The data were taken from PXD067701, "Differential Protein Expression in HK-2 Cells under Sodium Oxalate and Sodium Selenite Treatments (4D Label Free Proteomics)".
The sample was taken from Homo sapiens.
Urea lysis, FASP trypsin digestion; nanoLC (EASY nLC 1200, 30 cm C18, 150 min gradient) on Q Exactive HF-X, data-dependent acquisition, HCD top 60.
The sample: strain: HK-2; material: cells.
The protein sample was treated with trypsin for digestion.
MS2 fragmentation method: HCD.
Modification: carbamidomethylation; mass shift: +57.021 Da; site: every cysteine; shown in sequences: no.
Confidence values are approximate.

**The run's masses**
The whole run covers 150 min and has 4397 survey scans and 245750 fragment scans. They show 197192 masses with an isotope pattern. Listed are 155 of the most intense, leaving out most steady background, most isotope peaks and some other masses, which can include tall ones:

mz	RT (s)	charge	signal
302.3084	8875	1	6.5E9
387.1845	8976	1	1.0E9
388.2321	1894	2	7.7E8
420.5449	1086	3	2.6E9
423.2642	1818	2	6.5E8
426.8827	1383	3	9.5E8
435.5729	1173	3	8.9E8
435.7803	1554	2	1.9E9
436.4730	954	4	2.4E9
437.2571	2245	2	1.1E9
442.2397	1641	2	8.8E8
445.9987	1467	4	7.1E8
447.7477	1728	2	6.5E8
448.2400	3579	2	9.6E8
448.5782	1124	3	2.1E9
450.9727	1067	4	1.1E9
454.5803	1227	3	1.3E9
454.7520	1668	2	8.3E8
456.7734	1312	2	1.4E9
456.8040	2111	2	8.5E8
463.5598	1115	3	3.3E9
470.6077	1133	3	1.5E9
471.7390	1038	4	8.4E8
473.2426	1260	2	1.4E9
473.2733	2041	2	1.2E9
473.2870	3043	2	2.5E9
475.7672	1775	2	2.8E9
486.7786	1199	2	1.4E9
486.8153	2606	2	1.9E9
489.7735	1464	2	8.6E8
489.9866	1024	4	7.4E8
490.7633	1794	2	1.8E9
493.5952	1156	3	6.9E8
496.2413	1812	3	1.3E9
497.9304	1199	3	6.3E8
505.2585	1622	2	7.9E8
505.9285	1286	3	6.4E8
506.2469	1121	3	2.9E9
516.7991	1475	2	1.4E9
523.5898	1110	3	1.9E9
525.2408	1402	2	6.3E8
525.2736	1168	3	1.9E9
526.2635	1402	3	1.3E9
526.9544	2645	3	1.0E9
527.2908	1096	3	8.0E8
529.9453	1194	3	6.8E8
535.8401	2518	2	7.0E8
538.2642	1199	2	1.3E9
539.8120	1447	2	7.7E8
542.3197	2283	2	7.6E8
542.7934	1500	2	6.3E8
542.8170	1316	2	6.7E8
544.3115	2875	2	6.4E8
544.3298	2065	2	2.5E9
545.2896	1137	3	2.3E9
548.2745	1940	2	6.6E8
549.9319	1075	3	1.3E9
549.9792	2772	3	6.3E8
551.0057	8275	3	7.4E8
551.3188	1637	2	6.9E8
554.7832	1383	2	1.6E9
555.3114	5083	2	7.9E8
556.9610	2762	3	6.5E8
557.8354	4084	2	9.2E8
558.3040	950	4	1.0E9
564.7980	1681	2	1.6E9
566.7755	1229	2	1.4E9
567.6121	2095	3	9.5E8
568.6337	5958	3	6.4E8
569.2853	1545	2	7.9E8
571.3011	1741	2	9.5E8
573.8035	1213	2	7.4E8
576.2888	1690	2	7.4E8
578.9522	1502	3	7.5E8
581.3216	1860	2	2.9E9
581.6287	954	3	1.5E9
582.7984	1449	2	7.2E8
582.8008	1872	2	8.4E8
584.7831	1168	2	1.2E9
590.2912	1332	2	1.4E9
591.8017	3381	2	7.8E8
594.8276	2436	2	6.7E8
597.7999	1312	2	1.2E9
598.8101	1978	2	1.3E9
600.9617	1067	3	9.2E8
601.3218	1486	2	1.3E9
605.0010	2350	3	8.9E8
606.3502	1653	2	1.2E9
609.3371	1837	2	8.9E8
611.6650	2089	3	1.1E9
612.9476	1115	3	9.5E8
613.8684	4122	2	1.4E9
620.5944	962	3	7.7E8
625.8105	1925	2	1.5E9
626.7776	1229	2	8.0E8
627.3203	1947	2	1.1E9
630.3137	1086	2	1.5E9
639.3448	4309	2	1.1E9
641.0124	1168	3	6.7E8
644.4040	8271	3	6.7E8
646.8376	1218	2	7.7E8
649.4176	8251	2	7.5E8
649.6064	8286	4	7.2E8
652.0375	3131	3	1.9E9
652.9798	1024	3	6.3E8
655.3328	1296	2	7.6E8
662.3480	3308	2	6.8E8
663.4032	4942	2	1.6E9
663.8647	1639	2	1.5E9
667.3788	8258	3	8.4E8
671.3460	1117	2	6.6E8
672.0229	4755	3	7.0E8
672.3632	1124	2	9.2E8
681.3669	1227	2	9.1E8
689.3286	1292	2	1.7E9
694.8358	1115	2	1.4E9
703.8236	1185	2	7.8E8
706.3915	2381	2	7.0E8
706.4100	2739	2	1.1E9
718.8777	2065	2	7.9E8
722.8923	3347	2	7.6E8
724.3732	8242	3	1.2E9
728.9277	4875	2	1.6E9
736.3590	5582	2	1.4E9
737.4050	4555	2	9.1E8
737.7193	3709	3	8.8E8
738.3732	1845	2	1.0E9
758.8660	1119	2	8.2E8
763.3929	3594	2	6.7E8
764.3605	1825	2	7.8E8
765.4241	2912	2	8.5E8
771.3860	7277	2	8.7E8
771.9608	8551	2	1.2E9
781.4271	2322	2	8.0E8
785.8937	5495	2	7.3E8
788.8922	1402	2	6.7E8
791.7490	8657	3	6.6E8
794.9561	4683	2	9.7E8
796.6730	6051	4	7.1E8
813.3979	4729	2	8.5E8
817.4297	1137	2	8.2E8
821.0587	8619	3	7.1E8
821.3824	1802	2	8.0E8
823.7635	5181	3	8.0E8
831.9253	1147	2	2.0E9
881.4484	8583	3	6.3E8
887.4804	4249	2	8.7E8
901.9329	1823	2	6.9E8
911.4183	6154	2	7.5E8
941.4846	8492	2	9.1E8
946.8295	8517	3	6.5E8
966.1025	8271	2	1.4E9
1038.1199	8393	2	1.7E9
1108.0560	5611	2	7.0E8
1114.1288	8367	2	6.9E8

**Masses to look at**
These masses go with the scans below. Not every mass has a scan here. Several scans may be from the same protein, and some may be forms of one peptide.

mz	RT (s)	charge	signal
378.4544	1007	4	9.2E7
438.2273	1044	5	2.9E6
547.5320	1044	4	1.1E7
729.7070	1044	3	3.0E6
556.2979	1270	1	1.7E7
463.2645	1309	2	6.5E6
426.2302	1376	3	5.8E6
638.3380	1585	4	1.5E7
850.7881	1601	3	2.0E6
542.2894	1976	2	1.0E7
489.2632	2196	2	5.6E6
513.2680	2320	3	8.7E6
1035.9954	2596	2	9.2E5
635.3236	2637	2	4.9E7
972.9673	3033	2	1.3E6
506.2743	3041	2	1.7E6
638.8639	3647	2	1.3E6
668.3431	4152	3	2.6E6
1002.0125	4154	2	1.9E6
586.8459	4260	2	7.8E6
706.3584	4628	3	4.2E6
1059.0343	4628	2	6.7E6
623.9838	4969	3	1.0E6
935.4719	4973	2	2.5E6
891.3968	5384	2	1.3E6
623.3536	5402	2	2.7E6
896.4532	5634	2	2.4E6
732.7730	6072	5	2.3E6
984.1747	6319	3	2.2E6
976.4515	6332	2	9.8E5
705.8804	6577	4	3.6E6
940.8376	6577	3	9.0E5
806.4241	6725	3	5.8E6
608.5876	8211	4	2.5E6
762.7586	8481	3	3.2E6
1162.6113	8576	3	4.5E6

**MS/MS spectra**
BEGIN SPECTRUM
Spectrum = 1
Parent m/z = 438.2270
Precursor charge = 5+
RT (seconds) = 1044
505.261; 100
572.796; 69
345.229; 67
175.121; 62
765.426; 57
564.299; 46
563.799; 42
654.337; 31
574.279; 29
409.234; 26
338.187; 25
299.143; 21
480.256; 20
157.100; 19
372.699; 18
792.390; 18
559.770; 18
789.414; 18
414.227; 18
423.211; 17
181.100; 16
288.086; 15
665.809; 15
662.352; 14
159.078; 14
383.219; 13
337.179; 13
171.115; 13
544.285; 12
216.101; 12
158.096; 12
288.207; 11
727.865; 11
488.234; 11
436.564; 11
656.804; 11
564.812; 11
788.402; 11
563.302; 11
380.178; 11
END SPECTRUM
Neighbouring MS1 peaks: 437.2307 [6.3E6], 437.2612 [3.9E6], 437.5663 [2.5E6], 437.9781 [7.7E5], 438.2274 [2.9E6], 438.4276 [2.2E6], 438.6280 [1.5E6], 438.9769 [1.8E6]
What each peak is: 158.10 y1-NH3, 171.12 b2, 175.12 y1, 288.21 y2, 337.18 b6^2, 345.23 y3, 372.70 b7^2, 488.23 y4-NH3, 505.26 y4, 574.28 b5, 727.87 b14^2, 792.39 b15^2
Leading candidate: VAEHHVATLSGHSQEVCGLR, probability 99%

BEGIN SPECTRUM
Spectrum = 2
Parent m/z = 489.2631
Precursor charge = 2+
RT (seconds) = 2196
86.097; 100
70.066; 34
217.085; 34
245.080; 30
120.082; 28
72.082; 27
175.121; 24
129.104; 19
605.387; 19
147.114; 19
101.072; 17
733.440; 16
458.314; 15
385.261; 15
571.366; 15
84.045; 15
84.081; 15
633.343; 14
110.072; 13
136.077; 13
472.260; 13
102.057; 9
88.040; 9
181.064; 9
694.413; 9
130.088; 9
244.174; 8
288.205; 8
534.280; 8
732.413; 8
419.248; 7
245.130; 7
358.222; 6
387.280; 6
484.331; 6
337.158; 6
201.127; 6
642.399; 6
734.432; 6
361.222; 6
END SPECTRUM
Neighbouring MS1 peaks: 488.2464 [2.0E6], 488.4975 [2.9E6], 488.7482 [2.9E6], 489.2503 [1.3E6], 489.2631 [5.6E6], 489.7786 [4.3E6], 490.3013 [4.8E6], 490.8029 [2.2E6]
What each peak is: 72.08 Imm-V, 84.05 Imm-E-H2O, 86.10 Imm-L/I, 88.04 a1, 101.07 Imm-Q, 102.06 Imm-E, 120.08 Imm-F, 175.12 y1, 217.09 a2, 245.08 b2, 288.21 y2, 387.28 y3, 458.31 y4, 605.39 y5, 733.44 y6
Leading candidate: DEQFAVLR, probability 99%

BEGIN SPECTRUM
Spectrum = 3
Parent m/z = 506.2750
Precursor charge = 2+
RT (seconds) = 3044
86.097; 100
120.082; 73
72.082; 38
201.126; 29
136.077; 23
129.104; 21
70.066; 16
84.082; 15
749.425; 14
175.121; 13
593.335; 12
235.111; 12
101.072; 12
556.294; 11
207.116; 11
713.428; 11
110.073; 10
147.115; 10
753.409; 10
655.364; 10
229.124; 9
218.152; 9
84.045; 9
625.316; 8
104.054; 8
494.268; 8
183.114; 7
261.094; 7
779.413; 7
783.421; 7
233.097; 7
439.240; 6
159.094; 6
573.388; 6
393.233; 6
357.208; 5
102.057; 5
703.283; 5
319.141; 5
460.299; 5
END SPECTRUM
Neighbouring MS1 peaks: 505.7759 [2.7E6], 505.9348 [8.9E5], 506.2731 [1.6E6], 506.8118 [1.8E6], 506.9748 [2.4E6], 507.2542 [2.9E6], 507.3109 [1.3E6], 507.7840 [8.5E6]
What each peak is: no ion series assigned
Leading candidate: unidentified

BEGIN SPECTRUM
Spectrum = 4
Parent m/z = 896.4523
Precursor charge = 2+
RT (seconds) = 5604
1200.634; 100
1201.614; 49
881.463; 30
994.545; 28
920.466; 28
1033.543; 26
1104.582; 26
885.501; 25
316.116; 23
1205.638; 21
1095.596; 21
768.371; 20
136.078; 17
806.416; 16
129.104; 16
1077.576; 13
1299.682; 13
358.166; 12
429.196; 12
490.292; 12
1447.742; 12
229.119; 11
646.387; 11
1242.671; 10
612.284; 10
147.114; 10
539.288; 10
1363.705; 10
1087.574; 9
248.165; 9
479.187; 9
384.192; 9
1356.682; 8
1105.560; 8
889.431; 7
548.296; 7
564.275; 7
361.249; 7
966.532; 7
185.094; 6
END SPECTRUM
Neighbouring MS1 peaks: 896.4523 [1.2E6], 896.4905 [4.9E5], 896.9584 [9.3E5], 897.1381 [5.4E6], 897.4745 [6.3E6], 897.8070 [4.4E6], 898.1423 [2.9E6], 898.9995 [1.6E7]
What each peak is: 136.08 Imm-Y, 229.12 b2, 316.12 int. DEA, 358.17 b3, 429.20 b4, 885.50 y8, 1200.63 y11, 1356.68 b13-H2O, 1363.71 y12
Leading candidate: IDEAYPSMPVGITGWR, probability 85%

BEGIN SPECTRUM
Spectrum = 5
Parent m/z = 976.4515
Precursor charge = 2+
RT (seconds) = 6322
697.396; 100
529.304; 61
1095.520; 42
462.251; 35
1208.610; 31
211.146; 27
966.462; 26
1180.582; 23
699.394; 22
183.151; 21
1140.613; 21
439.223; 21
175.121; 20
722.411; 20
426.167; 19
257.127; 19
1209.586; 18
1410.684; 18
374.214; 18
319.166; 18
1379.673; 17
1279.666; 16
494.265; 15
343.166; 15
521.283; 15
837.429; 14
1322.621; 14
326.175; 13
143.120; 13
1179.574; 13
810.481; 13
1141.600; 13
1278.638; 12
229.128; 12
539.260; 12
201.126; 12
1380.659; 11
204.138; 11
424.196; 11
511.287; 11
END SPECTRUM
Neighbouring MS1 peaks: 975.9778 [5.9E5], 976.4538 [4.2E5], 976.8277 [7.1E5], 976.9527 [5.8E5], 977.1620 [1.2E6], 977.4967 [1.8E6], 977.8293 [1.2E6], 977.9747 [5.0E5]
What each peak is: 143.12 a2, 175.12 y1, 343.17 b4, 462.25 y3, 539.26 y8-H2O^2, 722.41 y5, 837.43 y6, 966.46 y7, 1095.52 y8, 1208.61 y9, 1379.67 y11
Leading candidate: GLGDDDGNLEEDFITWR, probability 99%

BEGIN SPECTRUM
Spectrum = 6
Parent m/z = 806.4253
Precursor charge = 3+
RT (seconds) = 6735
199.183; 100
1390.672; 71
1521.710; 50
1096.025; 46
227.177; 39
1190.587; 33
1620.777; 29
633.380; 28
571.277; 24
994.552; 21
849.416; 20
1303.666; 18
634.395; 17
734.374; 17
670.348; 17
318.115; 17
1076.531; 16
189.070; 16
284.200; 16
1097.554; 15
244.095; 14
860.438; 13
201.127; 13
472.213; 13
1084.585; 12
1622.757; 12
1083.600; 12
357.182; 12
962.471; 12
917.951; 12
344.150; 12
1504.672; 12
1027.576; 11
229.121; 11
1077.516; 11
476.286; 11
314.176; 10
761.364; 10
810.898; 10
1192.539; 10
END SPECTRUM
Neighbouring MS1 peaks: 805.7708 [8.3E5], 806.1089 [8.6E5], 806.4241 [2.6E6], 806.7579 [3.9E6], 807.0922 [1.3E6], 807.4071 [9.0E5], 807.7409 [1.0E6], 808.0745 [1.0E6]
What each peak is: 199.18 a2, 201.13 int. SL, 227.18 b2, 229.12 int. DL, 244.10 int. GAD, 284.20 b3, 314.18 int. DVV, 344.15 int. DLD, 476.29 y4, 734.37 y6, 761.36 y13^2, 810.90 y14^2, 849.42 y7, 860.44 y15^2, 917.95 y16^2, 962.47 y8, 1076.53 y9, 1096.03 y20^2, 1190.59 y10, 1303.67 y11, 1390.67 y12, 1504.67 y13-NH3, 1521.71 y13, 1620.78 y14
Leading candidate: ILGADLDVVMSLNNLDEESNKK, probability 99%

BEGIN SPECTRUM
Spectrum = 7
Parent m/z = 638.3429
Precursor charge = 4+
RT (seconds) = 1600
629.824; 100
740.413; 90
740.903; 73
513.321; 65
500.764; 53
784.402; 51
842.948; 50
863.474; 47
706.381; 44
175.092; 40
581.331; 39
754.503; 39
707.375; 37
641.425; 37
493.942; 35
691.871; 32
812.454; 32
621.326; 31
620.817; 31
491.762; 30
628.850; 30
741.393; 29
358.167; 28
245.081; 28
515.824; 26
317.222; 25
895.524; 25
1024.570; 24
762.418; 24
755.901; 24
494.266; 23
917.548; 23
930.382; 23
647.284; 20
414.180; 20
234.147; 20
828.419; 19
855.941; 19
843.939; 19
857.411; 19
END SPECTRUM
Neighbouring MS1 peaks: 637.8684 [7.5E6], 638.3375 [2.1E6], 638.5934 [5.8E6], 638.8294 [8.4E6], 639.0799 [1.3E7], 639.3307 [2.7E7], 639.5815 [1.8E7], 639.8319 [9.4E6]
What each peak is: 493.94 y14^3, 691.87 y13^2, 740.41 y14^2, 855.94 y17^2
Leading candidate: QHYVLAGASGSPGEEVAIRPSTAPR, probability 60%

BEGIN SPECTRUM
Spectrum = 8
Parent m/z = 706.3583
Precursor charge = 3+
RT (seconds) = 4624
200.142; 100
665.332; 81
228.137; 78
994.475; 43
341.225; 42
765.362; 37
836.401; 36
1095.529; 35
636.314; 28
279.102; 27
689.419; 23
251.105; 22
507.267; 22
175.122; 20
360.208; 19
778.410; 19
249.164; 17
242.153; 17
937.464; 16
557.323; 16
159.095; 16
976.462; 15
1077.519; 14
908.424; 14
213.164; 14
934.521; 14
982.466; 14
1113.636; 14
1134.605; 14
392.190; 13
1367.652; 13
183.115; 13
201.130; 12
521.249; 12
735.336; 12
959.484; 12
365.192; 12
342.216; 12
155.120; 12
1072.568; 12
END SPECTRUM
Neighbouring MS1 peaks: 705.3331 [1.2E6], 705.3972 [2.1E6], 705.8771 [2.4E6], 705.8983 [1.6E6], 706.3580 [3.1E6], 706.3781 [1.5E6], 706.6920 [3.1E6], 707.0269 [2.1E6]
What each peak is: 175.12 y1, 200.14 a2, 213.16 int. IV, 228.14 b2, 341.23 b3, 360.21 y3, 507.27 y4, 636.31 y5, 765.36 y6, 836.40 y7, 937.46 y8, 976.46 y9-H2O, 994.48 y9, 1077.52 y10-H2O, 1095.53 y10, 1367.65 y13
Leading candidate: NIIVFYGSQTGTAEEFANR, probability 90%

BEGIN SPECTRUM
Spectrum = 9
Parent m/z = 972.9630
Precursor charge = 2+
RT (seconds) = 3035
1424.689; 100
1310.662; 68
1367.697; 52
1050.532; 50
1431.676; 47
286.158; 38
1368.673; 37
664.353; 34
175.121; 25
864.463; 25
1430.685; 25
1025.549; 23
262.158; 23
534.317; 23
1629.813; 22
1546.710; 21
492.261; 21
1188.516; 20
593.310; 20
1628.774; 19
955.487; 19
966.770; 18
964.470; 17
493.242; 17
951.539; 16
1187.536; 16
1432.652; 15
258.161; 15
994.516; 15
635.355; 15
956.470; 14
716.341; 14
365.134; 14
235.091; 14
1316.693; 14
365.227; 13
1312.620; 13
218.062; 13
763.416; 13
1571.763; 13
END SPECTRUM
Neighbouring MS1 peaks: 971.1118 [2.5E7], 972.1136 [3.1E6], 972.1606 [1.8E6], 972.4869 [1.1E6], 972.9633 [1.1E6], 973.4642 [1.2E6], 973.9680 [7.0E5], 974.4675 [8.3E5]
What each peak is: 175.12 y1, 365.13 int. CGF, 492.26 y4, 593.31 y5, 664.35 y6, 763.42 y7, 864.46 y8, 1050.53 y10, 1310.66 y12, 1424.69 y14, 1571.76 y15, 1628.77 y16
Leading candidate: GVCGFGGPYGETVATGPYR, probability 99%

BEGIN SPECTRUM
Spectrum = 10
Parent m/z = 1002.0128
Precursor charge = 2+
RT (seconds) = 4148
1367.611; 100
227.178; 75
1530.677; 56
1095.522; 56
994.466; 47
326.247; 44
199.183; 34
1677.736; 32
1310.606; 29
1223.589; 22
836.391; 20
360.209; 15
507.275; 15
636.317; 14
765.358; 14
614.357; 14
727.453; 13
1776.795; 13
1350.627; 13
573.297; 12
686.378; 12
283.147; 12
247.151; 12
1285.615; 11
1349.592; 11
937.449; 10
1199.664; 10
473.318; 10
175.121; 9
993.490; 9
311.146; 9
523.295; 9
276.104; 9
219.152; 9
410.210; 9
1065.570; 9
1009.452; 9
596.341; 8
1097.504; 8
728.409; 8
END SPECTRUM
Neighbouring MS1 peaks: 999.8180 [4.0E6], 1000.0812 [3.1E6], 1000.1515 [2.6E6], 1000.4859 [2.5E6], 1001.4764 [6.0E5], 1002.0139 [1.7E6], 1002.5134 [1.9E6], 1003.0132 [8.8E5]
Against scan 8, this peptide measures about 114.04 Da lighter. Shared peaks include scan 8's y3, y4, y5, y6, y7, y8, y9 and y10. Shifted by that mass: that scan's b3 to 227.18 (b2 here).
What each peak is: 175.12 y1, 199.18 a2, 227.18 b2, 326.25 b3, 360.21 y3, 410.21 int. VFY, 473.32 b4, 507.28 y4, 523.30 int. IVFY, 636.32 y5, 765.36 y6, 836.39 y7, 937.45 y8, 993.49 prec-NH3^2, 994.47 y9, 1095.52 y10, 1223.59 y11, 1310.61 y12, 1349.59 y13-H2O, 1350.63 y13-NH3, 1367.61 y13, 1530.68 y14, 1677.74 y15
Leading candidate: IIVFYGSQTGTAEEFANR, probability 99%

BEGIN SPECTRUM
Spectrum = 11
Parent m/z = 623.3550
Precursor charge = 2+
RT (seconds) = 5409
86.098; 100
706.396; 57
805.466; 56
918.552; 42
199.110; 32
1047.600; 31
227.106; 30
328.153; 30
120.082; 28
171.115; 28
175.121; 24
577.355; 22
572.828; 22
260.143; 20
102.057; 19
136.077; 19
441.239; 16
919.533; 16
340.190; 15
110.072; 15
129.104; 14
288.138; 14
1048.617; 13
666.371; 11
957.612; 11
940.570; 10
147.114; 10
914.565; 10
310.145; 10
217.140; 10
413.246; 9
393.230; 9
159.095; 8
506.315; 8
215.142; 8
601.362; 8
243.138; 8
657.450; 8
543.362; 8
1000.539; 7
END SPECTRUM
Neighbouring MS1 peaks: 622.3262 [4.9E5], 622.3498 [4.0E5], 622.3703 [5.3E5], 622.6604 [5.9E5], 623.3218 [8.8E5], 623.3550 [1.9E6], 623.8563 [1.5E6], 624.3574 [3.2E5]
What each peak is: 86.10 Imm-L/I, 102.06 Imm-E, 120.08 Imm-F, 171.12 a2, 175.12 y1, 199.11 b2, 215.14 int. EL-CO, 227.11 int. PE, 243.14 int. EL, 310.15 b3-H2O, 328.15 b3, 340.19 int. PEL, 393.23 y3, 413.25 a4, 441.24 b4, 506.32 y4, 572.83 y10^2, 577.36 y5, 706.40 y6, 805.47 y7, 918.55 y8, 1047.60 y9
Leading candidate: TPELVEALAFR, probability 99%

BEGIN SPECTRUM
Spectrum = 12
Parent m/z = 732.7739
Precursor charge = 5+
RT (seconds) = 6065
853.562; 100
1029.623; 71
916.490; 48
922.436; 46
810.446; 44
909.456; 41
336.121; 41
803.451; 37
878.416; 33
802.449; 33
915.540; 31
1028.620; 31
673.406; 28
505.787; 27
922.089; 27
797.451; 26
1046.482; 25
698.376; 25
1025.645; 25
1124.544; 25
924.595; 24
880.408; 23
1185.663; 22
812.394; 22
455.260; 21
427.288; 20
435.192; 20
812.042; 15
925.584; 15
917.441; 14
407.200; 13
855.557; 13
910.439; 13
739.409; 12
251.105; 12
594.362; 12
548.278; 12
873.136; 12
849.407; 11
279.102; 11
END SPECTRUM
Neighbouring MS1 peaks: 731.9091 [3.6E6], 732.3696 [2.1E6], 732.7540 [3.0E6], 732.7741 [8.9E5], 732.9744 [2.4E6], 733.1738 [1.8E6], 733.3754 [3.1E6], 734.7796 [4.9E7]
What each peak is: 407.20 y3-H2O, 698.38 b7, 797.45 b8, 849.41 y21^3, 878.42 y22^3, 880.41 y7, 922.09 y23^3, 1046.48 y17^2
Leading candidate: ILGADLDVVMSLNNLDEESNKKHPFPCPTSYR, probability 60%

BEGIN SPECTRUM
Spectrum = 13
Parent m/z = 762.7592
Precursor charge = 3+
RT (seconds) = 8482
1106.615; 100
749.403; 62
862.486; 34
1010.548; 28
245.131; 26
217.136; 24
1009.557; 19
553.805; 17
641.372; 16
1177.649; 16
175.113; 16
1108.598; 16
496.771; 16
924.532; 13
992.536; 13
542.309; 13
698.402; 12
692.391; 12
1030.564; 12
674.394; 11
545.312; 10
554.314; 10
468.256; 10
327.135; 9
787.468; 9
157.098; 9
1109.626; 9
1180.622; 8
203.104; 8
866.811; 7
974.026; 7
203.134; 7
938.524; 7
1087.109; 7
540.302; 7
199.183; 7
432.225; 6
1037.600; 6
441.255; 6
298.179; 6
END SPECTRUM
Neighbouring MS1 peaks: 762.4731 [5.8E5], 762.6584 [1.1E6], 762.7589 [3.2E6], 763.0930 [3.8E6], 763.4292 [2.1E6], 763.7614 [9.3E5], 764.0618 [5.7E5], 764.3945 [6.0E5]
What each peak is: 157.10 int. VG, 217.14 int. PF-CO, 245.13 int. PF, 298.18 b3, 432.23 y3, 441.26 int. PVIM, 496.77 y8-NH3^2, 542.31 b5, 545.31 y4, 553.81 y9^2, 641.37 b6, 692.39 y5, 698.40 b7, 749.40 y6, 862.49 y7, 992.54 b11-H2O, 1009.56 y8, 1010.55 b11, 1106.62 y9, 1109.63 b12, 1177.65 y10
Leading candidate: TPVIMVGPGTGVAPFIGFIQER, probability 99%

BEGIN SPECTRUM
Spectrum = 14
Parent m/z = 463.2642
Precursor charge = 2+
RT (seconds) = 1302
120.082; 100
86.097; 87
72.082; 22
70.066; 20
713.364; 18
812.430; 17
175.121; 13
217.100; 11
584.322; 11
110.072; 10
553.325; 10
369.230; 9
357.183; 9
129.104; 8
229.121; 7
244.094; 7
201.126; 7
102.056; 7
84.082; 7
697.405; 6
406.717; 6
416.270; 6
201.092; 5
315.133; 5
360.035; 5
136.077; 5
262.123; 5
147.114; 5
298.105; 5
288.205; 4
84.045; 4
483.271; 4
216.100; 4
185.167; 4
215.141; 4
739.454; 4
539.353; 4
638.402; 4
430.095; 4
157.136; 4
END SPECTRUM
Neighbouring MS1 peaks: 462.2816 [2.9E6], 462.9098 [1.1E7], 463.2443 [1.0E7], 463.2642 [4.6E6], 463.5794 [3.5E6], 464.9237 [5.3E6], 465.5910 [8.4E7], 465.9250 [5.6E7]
What each peak is: 70.07 Imm-P, 86.10 Imm-L/I, 175.12 y1, 201.13 a2, 229.12 b2, 369.23 y3, 406.72 y7^2, 483.27 y4, 584.32 y5, 697.41 y6, 812.43 y7
Leading candidate: LDITNPPR, probability 99%

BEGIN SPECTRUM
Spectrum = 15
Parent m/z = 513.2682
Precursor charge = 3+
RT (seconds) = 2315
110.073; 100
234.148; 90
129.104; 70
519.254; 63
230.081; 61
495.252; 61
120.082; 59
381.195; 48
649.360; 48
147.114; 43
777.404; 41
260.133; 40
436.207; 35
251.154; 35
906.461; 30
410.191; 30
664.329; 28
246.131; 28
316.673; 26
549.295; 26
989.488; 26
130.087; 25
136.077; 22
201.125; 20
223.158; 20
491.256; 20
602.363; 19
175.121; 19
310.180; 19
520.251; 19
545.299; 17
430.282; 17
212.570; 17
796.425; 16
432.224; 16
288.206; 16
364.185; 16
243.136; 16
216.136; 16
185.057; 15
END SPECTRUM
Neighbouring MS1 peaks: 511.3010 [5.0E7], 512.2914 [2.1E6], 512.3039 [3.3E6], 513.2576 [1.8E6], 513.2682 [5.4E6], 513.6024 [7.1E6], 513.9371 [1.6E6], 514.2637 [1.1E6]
What each peak is: 110.07 Imm-H, 129.10 y1-H2O, 130.09 y1-NH3, 147.11 y1, 201.13 int. IS, 216.14 y2-H2O, 223.16 a2, 234.15 y2, 243.14 int. LE, 251.15 b2, 260.13 b4^2, 316.67 b5^2, 364.19 b3-H2O, 381.20 b6^2, 436.21 y4, 491.26 a4, 495.25 b8^2, 519.25 b4, 549.30 y5, 664.33 y6, 777.40 y7, 906.46 y8, 989.49 b8
Leading candidate: HLMHLELDISDSK, probability 99%

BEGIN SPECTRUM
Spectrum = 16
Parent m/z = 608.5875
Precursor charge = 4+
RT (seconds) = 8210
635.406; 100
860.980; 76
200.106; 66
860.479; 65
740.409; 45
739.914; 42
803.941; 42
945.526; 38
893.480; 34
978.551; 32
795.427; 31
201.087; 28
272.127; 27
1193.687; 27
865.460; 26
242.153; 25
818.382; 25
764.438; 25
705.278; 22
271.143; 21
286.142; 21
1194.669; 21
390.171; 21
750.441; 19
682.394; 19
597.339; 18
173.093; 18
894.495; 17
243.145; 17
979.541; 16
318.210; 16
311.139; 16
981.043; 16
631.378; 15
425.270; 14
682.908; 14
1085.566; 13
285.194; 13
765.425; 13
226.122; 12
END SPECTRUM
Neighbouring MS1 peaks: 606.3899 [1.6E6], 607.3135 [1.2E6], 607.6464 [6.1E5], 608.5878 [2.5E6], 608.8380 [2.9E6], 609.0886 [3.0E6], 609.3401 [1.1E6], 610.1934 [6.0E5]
What each peak is: 200.11 b3, 242.15 int. LQ, 243.15 a4, 271.14 b4, 272.13 int. AAE, 286.14 int. DAV, 318.21 y5^2, 425.27 y3, 597.34 y10^2, 635.41 y5, 682.39 y12^2, 739.91 y13^2, 750.44 y6, 795.43 y14-NH3^2, 803.94 y14^2, 860.48 y15^2, 860.98 y15^2+i, 865.46 y7, 945.53 y17^2, 978.55 y8, 981.04 y18^2, 1193.69 y10
Leading candidate: GAAAEAAGILQDAVSKLDDPLHLR, probability 99%

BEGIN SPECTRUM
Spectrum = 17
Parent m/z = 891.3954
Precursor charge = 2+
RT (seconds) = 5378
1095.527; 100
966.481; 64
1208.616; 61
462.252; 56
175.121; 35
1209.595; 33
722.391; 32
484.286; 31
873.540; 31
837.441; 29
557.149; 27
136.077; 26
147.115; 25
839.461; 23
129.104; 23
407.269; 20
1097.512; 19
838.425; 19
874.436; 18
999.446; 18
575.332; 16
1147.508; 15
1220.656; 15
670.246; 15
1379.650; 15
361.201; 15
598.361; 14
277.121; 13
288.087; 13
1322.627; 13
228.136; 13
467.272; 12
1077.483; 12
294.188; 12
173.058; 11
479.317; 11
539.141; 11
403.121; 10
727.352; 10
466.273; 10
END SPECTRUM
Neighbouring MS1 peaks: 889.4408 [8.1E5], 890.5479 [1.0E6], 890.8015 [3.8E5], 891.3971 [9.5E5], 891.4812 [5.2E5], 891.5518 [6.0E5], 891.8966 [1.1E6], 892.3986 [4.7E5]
Relative to scan 5, this peptide measures about 170.11 Da lighter. Recurring here: scan 5's y1, y3, y6, y7, y8, y9 and y11. Moved by the same mass: that scan's b4 to 173.06 (b2 here).
What each peak is: 173.06 b2, 175.12 y1, 228.14 int. NL, 288.09 b3, 361.20 y2, 403.12 b4, 462.25 y3, 557.15 b6-NH3, 575.33 y4, 670.25 b7-NH3, 722.39 y5, 837.44 y6, 966.48 y7, 1077.48 y8-H2O, 1095.53 y8, 1208.62 y9, 1322.63 y10, 1379.65 y11
Leading candidate: GDDDGNLEEDFITWR, probability 99%

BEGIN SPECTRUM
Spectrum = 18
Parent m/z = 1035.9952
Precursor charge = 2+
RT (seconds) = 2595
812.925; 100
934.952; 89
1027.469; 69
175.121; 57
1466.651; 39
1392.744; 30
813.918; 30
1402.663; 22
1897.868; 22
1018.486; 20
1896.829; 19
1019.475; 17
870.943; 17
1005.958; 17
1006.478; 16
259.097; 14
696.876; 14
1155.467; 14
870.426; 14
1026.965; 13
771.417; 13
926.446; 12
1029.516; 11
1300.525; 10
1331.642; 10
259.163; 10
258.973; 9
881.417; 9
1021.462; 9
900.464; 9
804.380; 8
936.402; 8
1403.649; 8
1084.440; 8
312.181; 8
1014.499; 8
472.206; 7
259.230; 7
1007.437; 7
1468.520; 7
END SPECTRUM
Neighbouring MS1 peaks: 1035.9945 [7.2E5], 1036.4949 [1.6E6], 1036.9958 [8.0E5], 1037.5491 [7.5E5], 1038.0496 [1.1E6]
What each peak is: 175.12 y1, 312.18 y2, 771.42 y6, 812.93 y12^2, 870.43 y13^2, 900.46 y7, 926.45 y14-NH3^2, 934.95 y14^2, 1026.97 prec-H2O^2, 1027.47 prec-NH3^2, 1029.52 y8, 1300.53 b10, 1331.64 y10-NH3, 1466.65 b12-H2O, 1896.83 b15
Leading candidate: SDEDYLYREELAQFHR, probability 99%

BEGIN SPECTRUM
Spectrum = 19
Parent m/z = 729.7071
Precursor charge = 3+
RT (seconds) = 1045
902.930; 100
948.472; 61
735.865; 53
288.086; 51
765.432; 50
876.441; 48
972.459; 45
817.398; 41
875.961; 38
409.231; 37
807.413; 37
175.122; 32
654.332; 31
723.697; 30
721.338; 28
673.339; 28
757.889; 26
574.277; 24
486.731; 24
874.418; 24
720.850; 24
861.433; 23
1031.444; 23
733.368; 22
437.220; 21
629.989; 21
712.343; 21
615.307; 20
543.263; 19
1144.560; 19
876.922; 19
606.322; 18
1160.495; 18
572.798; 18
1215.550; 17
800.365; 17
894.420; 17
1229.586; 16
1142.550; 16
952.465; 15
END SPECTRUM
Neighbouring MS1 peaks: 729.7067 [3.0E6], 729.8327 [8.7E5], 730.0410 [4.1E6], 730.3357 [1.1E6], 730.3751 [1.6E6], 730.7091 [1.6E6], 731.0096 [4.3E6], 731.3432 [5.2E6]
What each peak is: 175.12 y1, 437.22 b4, 543.26 y9^2, 574.28 b5, 629.99 y17^3, 673.34 b6, 723.70 prec-H2O^3, 733.37 y6, 757.89 y14^2, 807.41 y15^2, 861.43 y7, 875.96 y16^2, 948.47 y8, 1142.55 y10, 1229.59 y11
Leading candidate: VAEHHVATLSGHSQEVCGLR, probability 99%

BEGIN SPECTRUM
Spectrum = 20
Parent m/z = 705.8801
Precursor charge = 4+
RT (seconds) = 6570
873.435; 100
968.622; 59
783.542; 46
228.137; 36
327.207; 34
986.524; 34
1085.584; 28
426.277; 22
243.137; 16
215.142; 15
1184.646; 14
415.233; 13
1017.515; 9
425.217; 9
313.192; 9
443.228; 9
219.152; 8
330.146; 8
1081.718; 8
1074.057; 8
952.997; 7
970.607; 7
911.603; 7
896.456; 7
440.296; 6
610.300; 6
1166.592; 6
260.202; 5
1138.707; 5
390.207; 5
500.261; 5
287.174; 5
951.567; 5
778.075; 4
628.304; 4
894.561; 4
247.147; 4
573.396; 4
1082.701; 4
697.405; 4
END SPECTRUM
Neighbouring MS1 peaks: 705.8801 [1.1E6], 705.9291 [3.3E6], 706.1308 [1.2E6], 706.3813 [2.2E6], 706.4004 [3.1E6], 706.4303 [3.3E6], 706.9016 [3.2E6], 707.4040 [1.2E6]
What each peak is: 215.14 a2, 243.14 b2, 390.21 b3, 778.08 y20^3, 896.46 y15^2, 953.00 y16^2, 1017.52 y17^2, 1074.06 y18^2, 1166.59 y20^2
Leading candidate: IEFVGQIELFNDKSNTHEFVNLVK, probability 90%

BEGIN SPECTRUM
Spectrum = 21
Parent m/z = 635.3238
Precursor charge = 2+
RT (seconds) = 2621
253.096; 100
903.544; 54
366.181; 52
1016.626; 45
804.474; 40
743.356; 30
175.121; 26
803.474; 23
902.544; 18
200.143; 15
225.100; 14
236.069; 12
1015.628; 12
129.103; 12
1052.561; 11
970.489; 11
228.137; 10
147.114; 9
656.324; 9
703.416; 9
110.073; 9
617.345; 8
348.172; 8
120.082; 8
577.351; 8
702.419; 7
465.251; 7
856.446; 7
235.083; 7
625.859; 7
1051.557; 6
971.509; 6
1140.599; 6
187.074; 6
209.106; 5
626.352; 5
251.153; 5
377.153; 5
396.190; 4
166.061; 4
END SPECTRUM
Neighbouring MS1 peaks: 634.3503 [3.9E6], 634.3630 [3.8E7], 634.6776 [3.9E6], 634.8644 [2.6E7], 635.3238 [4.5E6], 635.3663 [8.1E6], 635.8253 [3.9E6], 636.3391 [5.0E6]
What each peak is: 120.08 Imm-F, 175.12 y1, 187.07 b2, 396.19 b4-H2O, 656.32 y5, 743.36 y6, 856.45 y7, 970.49 y8, 1140.60 y10
Leading candidate: EGINISGNFYR, probability 99%

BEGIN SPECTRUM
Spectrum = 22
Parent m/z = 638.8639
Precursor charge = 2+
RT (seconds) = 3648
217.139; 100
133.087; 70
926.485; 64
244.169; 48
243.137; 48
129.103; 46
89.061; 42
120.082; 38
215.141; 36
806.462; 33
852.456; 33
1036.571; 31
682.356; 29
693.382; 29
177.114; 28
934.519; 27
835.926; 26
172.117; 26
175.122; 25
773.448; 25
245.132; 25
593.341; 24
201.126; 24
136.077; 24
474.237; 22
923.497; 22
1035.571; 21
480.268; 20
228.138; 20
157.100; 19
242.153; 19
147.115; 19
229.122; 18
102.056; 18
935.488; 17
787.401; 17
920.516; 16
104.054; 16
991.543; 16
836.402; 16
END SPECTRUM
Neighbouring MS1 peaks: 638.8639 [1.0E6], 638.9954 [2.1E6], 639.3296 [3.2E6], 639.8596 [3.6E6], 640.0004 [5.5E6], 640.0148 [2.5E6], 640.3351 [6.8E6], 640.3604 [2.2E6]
What each peak is: 120.08 Imm-F, 175.12 y1, 242.15 b3, 693.38 y6, 806.46 y7, 934.52 y8, 1035.57 y9
Leading candidate: GALTQLNVAFSR, probability 85%

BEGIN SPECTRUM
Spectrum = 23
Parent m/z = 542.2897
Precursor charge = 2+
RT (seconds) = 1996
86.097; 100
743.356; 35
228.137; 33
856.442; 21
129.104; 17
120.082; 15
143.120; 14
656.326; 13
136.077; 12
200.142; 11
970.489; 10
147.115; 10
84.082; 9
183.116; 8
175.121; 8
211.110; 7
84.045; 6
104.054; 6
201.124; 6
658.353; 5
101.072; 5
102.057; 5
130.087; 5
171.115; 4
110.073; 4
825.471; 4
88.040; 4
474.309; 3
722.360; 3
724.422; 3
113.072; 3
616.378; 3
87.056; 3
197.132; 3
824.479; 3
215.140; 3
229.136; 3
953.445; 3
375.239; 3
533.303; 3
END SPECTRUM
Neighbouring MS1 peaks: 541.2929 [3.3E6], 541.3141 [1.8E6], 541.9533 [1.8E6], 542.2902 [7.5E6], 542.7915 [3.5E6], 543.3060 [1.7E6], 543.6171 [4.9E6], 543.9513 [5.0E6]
Against scan 21, this peptide measures about 186.07 Da lighter. The peaks in common include that scan's y1, y5, y6, y7 and y8.
What each peak is: 86.10 Imm-L/I, 87.06 Imm-N, 120.08 Imm-F, 136.08 Imm-Y, 175.12 y1, 200.14 a2, 211.11 b2-NH3, 228.14 b2, 656.33 y5, 743.36 y6, 856.44 y7, 970.49 y8
Leading candidate: INISGNFYR, probability 99%

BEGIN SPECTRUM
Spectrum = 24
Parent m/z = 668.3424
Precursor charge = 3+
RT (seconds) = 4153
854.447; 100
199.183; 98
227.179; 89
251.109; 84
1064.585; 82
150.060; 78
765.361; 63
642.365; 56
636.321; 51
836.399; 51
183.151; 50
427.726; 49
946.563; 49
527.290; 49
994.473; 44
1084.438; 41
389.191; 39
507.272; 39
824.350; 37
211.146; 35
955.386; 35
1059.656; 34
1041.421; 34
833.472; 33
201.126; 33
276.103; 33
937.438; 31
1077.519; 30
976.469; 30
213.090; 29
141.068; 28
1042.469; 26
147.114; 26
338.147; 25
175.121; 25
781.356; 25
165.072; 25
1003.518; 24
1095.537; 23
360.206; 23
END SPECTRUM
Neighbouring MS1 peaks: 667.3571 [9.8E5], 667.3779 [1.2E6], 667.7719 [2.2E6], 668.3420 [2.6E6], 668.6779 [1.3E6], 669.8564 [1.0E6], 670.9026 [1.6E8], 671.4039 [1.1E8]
The same neutral mass as scan 10, at another charge and at about the same time. The peaks in common include that scan's y3, y4, y5, y6, y7, y8, y9 and y10.
What each peak is: 175.12 y1, 199.18 a2, 227.18 b2, 360.21 y3, 507.27 y4, 636.32 y5, 765.36 y6, 836.40 y7, 937.44 y8, 976.47 y9-H2O, 994.47 y9, 1077.52 y10-H2O, 1095.54 y10
Leading candidate: IIVFYGSQTGTAEEFANR, probability 90%

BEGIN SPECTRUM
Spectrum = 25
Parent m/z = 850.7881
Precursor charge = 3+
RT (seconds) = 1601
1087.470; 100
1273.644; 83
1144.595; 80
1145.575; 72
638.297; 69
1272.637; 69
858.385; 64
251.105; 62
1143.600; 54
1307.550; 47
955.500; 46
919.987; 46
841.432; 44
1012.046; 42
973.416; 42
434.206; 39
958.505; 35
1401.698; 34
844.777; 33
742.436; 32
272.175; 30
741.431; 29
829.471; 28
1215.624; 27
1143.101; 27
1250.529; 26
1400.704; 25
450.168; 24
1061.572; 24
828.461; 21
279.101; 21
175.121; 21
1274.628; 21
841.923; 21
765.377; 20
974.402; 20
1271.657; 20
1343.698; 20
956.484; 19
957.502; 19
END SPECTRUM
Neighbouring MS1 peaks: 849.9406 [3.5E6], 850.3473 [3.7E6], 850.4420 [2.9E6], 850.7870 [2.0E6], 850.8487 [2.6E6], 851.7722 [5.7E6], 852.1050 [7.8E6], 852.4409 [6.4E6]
What each peak is: 175.12 y1, 272.18 y2, 844.78 prec-H2O^3, 919.99 y19^2, 955.50 y20^2, 1012.05 y21^2, 1061.57 y22^2, 1143.10 y23^2, 1143.60 y23^2+i
Leading candidate: QHYVLAGASGSPGEEVAIRPSTAPR, probability 90%

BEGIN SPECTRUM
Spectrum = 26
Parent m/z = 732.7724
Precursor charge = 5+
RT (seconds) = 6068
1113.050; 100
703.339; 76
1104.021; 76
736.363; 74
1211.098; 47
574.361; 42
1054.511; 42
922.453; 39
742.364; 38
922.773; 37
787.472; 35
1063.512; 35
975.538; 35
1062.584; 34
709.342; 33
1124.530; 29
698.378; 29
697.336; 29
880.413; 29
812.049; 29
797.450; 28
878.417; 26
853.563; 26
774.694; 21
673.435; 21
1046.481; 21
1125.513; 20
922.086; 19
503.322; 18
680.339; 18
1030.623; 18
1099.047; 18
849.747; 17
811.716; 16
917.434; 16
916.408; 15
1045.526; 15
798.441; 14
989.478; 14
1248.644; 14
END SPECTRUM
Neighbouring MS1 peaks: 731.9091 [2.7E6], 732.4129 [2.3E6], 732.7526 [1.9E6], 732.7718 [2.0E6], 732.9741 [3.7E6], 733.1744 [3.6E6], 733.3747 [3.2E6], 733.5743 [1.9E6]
What each peak is: 698.38 b7, 797.45 b8, 811.72 y20^3, 812.05 y20^3+i, 878.42 y22^3, 880.41 y7, 922.09 y23^3, 1045.53 b28^3, 1046.48 y17^2, 1124.53 y9
Leading candidate: ILGADLDVVMSLNNLDEESNKKHPFPCPTSYR, probability 90%

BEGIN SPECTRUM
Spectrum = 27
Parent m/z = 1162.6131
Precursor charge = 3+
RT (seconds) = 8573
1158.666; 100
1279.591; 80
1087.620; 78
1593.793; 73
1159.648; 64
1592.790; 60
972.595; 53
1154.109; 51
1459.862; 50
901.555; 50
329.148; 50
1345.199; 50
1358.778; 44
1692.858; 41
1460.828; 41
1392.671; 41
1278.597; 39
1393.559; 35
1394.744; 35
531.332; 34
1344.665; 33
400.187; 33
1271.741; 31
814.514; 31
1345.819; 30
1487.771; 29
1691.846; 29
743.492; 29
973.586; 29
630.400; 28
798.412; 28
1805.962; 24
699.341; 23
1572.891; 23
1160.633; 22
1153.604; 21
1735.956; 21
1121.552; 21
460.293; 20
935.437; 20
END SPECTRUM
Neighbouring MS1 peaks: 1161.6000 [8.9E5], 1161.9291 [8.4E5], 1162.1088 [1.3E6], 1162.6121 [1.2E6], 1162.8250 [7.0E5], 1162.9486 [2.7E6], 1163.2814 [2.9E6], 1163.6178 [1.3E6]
What each peak is: 329.15 b3, 400.19 b4, 460.29 y4, 531.33 y5, 630.40 y6, 699.34 b7, 743.49 y7, 798.41 b8, 814.51 y8, 901.56 y9, 972.60 y10, 1087.62 y11, 1158.67 y12, 1271.74 y13, 1358.78 y14, 1572.89 y16, 1735.96 y17
Leading candidate: AQEALDAVSTLEEGHAQYLTSLADASALVAALTR, probability 99%

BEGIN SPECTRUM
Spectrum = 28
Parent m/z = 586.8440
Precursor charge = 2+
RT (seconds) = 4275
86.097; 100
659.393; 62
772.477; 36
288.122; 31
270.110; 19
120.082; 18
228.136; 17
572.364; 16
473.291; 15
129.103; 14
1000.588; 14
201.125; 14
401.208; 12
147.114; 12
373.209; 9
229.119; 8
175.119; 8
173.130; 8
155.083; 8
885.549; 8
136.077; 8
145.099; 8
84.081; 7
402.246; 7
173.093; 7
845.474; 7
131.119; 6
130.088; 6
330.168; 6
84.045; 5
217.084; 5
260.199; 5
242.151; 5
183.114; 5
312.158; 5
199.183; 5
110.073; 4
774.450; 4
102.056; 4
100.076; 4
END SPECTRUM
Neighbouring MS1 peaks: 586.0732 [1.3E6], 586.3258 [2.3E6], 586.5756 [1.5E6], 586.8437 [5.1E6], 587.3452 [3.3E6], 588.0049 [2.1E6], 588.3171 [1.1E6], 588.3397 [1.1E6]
What each peak is: 86.10 Imm-L/I, 145.10 a2, 155.08 b2-H2O, 173.09 b2, 173.13 int. LS-CO, 175.12 y1, 183.11 int. LS-H2O, 201.13 int. LS, 217.08 int. TD, 228.14 int. LN, 229.12 int. DL, 270.11 b3-H2O, 288.12 b3, 312.16 int. TDL-H2O, 330.17 int. TDL, 401.21 b4, 402.25 y3, 473.29 y4, 572.36 y5, 659.39 y6, 772.48 y7, 885.55 y8, 1000.59 y9
Leading candidate: ATDLLSVALNR, probability 99%

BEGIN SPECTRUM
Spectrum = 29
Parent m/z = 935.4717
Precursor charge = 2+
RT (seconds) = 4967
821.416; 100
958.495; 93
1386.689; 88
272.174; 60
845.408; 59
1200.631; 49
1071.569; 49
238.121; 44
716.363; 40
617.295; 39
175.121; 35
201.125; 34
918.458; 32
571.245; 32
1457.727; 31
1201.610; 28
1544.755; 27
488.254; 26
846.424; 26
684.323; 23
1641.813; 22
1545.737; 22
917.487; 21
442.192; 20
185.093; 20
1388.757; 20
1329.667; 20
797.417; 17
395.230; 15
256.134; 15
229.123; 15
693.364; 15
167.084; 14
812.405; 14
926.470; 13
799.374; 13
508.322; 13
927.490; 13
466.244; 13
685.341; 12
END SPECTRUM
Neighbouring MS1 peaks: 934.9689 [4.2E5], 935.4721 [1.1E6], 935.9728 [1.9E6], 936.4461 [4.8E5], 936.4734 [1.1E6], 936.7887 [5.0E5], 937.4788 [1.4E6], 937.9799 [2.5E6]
What each peak is: 167.08 int. PS-H2O, 175.12 y1, 185.09 int. PS, 201.13 a2, 229.12 b2, 238.12 int. PSA-H2O, 256.13 int. PSA, 272.17 y2, 488.25 y4, 571.25 int. PSAGEE, 617.30 y5, 685.34 y12-NH3^2, 716.36 y6, 812.41 y15-H2O^2, 821.42 y15^2, 845.41 y7, 926.47 prec-H2O^2, 958.50 y8, 1071.57 y9, 1200.63 y10, 1329.67 y11, 1386.69 y12, 1457.73 y13, 1544.76 y14, 1641.81 y15
Leading candidate: DLPSAGEEILEVESEPR, probability 99%

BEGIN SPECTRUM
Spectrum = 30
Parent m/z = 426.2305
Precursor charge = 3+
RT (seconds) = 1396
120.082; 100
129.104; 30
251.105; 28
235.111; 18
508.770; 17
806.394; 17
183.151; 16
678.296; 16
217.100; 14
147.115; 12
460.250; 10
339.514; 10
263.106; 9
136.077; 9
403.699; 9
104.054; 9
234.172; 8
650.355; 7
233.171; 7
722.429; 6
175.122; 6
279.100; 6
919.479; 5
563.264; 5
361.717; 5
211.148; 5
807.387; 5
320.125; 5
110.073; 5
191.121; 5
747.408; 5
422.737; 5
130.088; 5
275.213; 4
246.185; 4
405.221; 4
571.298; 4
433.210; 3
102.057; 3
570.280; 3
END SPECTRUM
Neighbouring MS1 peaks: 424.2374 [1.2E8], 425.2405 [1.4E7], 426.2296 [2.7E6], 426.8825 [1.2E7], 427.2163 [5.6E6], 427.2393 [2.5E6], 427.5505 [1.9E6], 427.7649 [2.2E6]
What each peak is: 120.08 Imm-F, 129.10 y1-H2O, 130.09 y1-NH3, 136.08 Imm-Y, 147.12 y1, 183.15 int. IP-CO, 211.15 int. IP, 235.11 a2, 251.11 int. YD-CO, 263.11 b2, 275.21 y2, 279.10 int. YD, 320.13 b3, 422.74 y7^2, 433.21 b4, 650.36 y5, 747.41 y6
Leading candidate: FDGIPPPYDKK, probability 99%

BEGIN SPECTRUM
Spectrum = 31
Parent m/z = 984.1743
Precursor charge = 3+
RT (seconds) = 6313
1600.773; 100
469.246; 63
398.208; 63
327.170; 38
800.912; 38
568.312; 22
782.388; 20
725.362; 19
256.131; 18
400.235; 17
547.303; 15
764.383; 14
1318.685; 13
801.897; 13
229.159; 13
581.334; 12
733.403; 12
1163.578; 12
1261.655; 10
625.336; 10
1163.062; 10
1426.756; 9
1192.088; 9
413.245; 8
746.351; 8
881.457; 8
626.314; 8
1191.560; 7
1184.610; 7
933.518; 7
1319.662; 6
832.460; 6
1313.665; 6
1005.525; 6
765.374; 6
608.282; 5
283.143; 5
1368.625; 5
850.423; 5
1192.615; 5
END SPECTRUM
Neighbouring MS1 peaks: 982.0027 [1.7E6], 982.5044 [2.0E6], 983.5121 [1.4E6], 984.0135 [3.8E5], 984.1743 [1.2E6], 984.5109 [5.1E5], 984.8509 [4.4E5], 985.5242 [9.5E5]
What each peak is: no ion series assigned
Leading candidate: not identified

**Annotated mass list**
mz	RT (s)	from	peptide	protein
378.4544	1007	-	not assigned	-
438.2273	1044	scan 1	VAEHHVATLSGHSQEVCGLR	CDC20
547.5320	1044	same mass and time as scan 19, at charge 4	VAEHHVATLSGHSQEVCGLR	CDC20
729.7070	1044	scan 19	VAEHHVATLSGHSQEVCGLR	CDC20
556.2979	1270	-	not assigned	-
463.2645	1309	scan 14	LDITNPPR	POR
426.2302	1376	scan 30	FDGIPPPYDKK	RPL13A (or a close relative)
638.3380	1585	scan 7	QHYVLAGASGSPGEEVAIRPSTAPR (uncertain)	HIP1R, if the peptide is right
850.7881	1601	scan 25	QHYVLAGASGSPGEEVAIRPSTAPR	HIP1R
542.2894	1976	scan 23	INISGNFYR	RPL13A
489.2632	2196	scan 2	DEQFAVLR	HIP1R
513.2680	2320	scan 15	HLMHLELDISDSK	POR
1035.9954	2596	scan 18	SDEDYLYREELAQFHR	POR
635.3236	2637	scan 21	EGINISGNFYR	RPL13A
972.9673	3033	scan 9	GVCGFGGPYGETVATGPYR	FAM120A
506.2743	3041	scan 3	not assigned	-
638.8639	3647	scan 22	GALTQLNVAFSR	POR
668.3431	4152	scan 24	IIVFYGSQTGTAEEFANR	POR
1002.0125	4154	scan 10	IIVFYGSQTGTAEEFANR	POR
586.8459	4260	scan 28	ATDLLSVALNR	HSD17B7
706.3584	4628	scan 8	NIIVFYGSQTGTAEEFANR	POR
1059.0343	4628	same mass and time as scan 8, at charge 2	NIIVFYGSQTGTAEEFANR	POR
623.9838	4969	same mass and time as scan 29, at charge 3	DLPSAGEEILEVESEPR	MTIF2
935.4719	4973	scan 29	DLPSAGEEILEVESEPR	MTIF2
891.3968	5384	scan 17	GDDDGNLEEDFITWR	POR
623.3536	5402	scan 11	TPELVEALAFR	FAM120A
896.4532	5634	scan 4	IDEAYPSMPVGITGWR	MTIF2
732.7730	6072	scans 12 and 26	ILGADLDVVMSLNNLDEESNKKHPFPCPTSYR	POR
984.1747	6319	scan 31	not assigned	-
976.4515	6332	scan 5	GLGDDDGNLEEDFITWR	POR
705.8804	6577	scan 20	IEFVGQIELFNDKSNTHEFVNLVK	VPS26A
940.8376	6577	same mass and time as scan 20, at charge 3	IEFVGQIELFNDKSNTHEFVNLVK	VPS26A
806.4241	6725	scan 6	ILGADLDVVMSLNNLDEESNKK	POR
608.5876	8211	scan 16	GAAAEAAGILQDAVSKLDDPLHLR	HIP1R
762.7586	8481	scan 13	TPVIMVGPGTGVAPFIGFIQER	POR
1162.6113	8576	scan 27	AQEALDAVSTLEEGHAQYLTSLADASALVAALTR	HIP1R

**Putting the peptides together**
- Scans 2, 16, 25 and 27: 4 peptides of Huntingtin-interacting protein 1-related protein (HIP1R, O75146). These scans cover residues 618-649, 661-694 and 1007-1031 of its 1068 residues. Scan 7 may belong here too.
- Scans 4 and 29: 2 peptides of Translation initiation factor IF-2, mitochondrial (MTIF2, P46199). These scans cover residues 407-439 of its 727 residues.
- Scans 5, 6, 8, 10, 13, 14, 15, 17, 18, 22, 24 and 26: 11 peptides of NADPH--cytochrome P450 reductase (POR, P16435). These scans cover residues 79-97, 204-220, 299-311, 337-368, 375-382, 526-547, 569-584 and 586-597 of its 677 residues. Scan 12 may belong here too.
- Scans 9 and 11: 2 peptides of Constitutive coactivator of PPAR-gamma-like protein 1 (FAM120A, Q9NZB2). These scans cover residues 655-665 and 890-908 of its 1118 residues.
- Scans 21, 23 and 30: 3 peptides of Large ribosomal subunit protein uL13 (RPL13A, P40429). These scans cover residues 39-49 and 105-115 of its 203 residues. 1 of the peptides could also come from a close relative.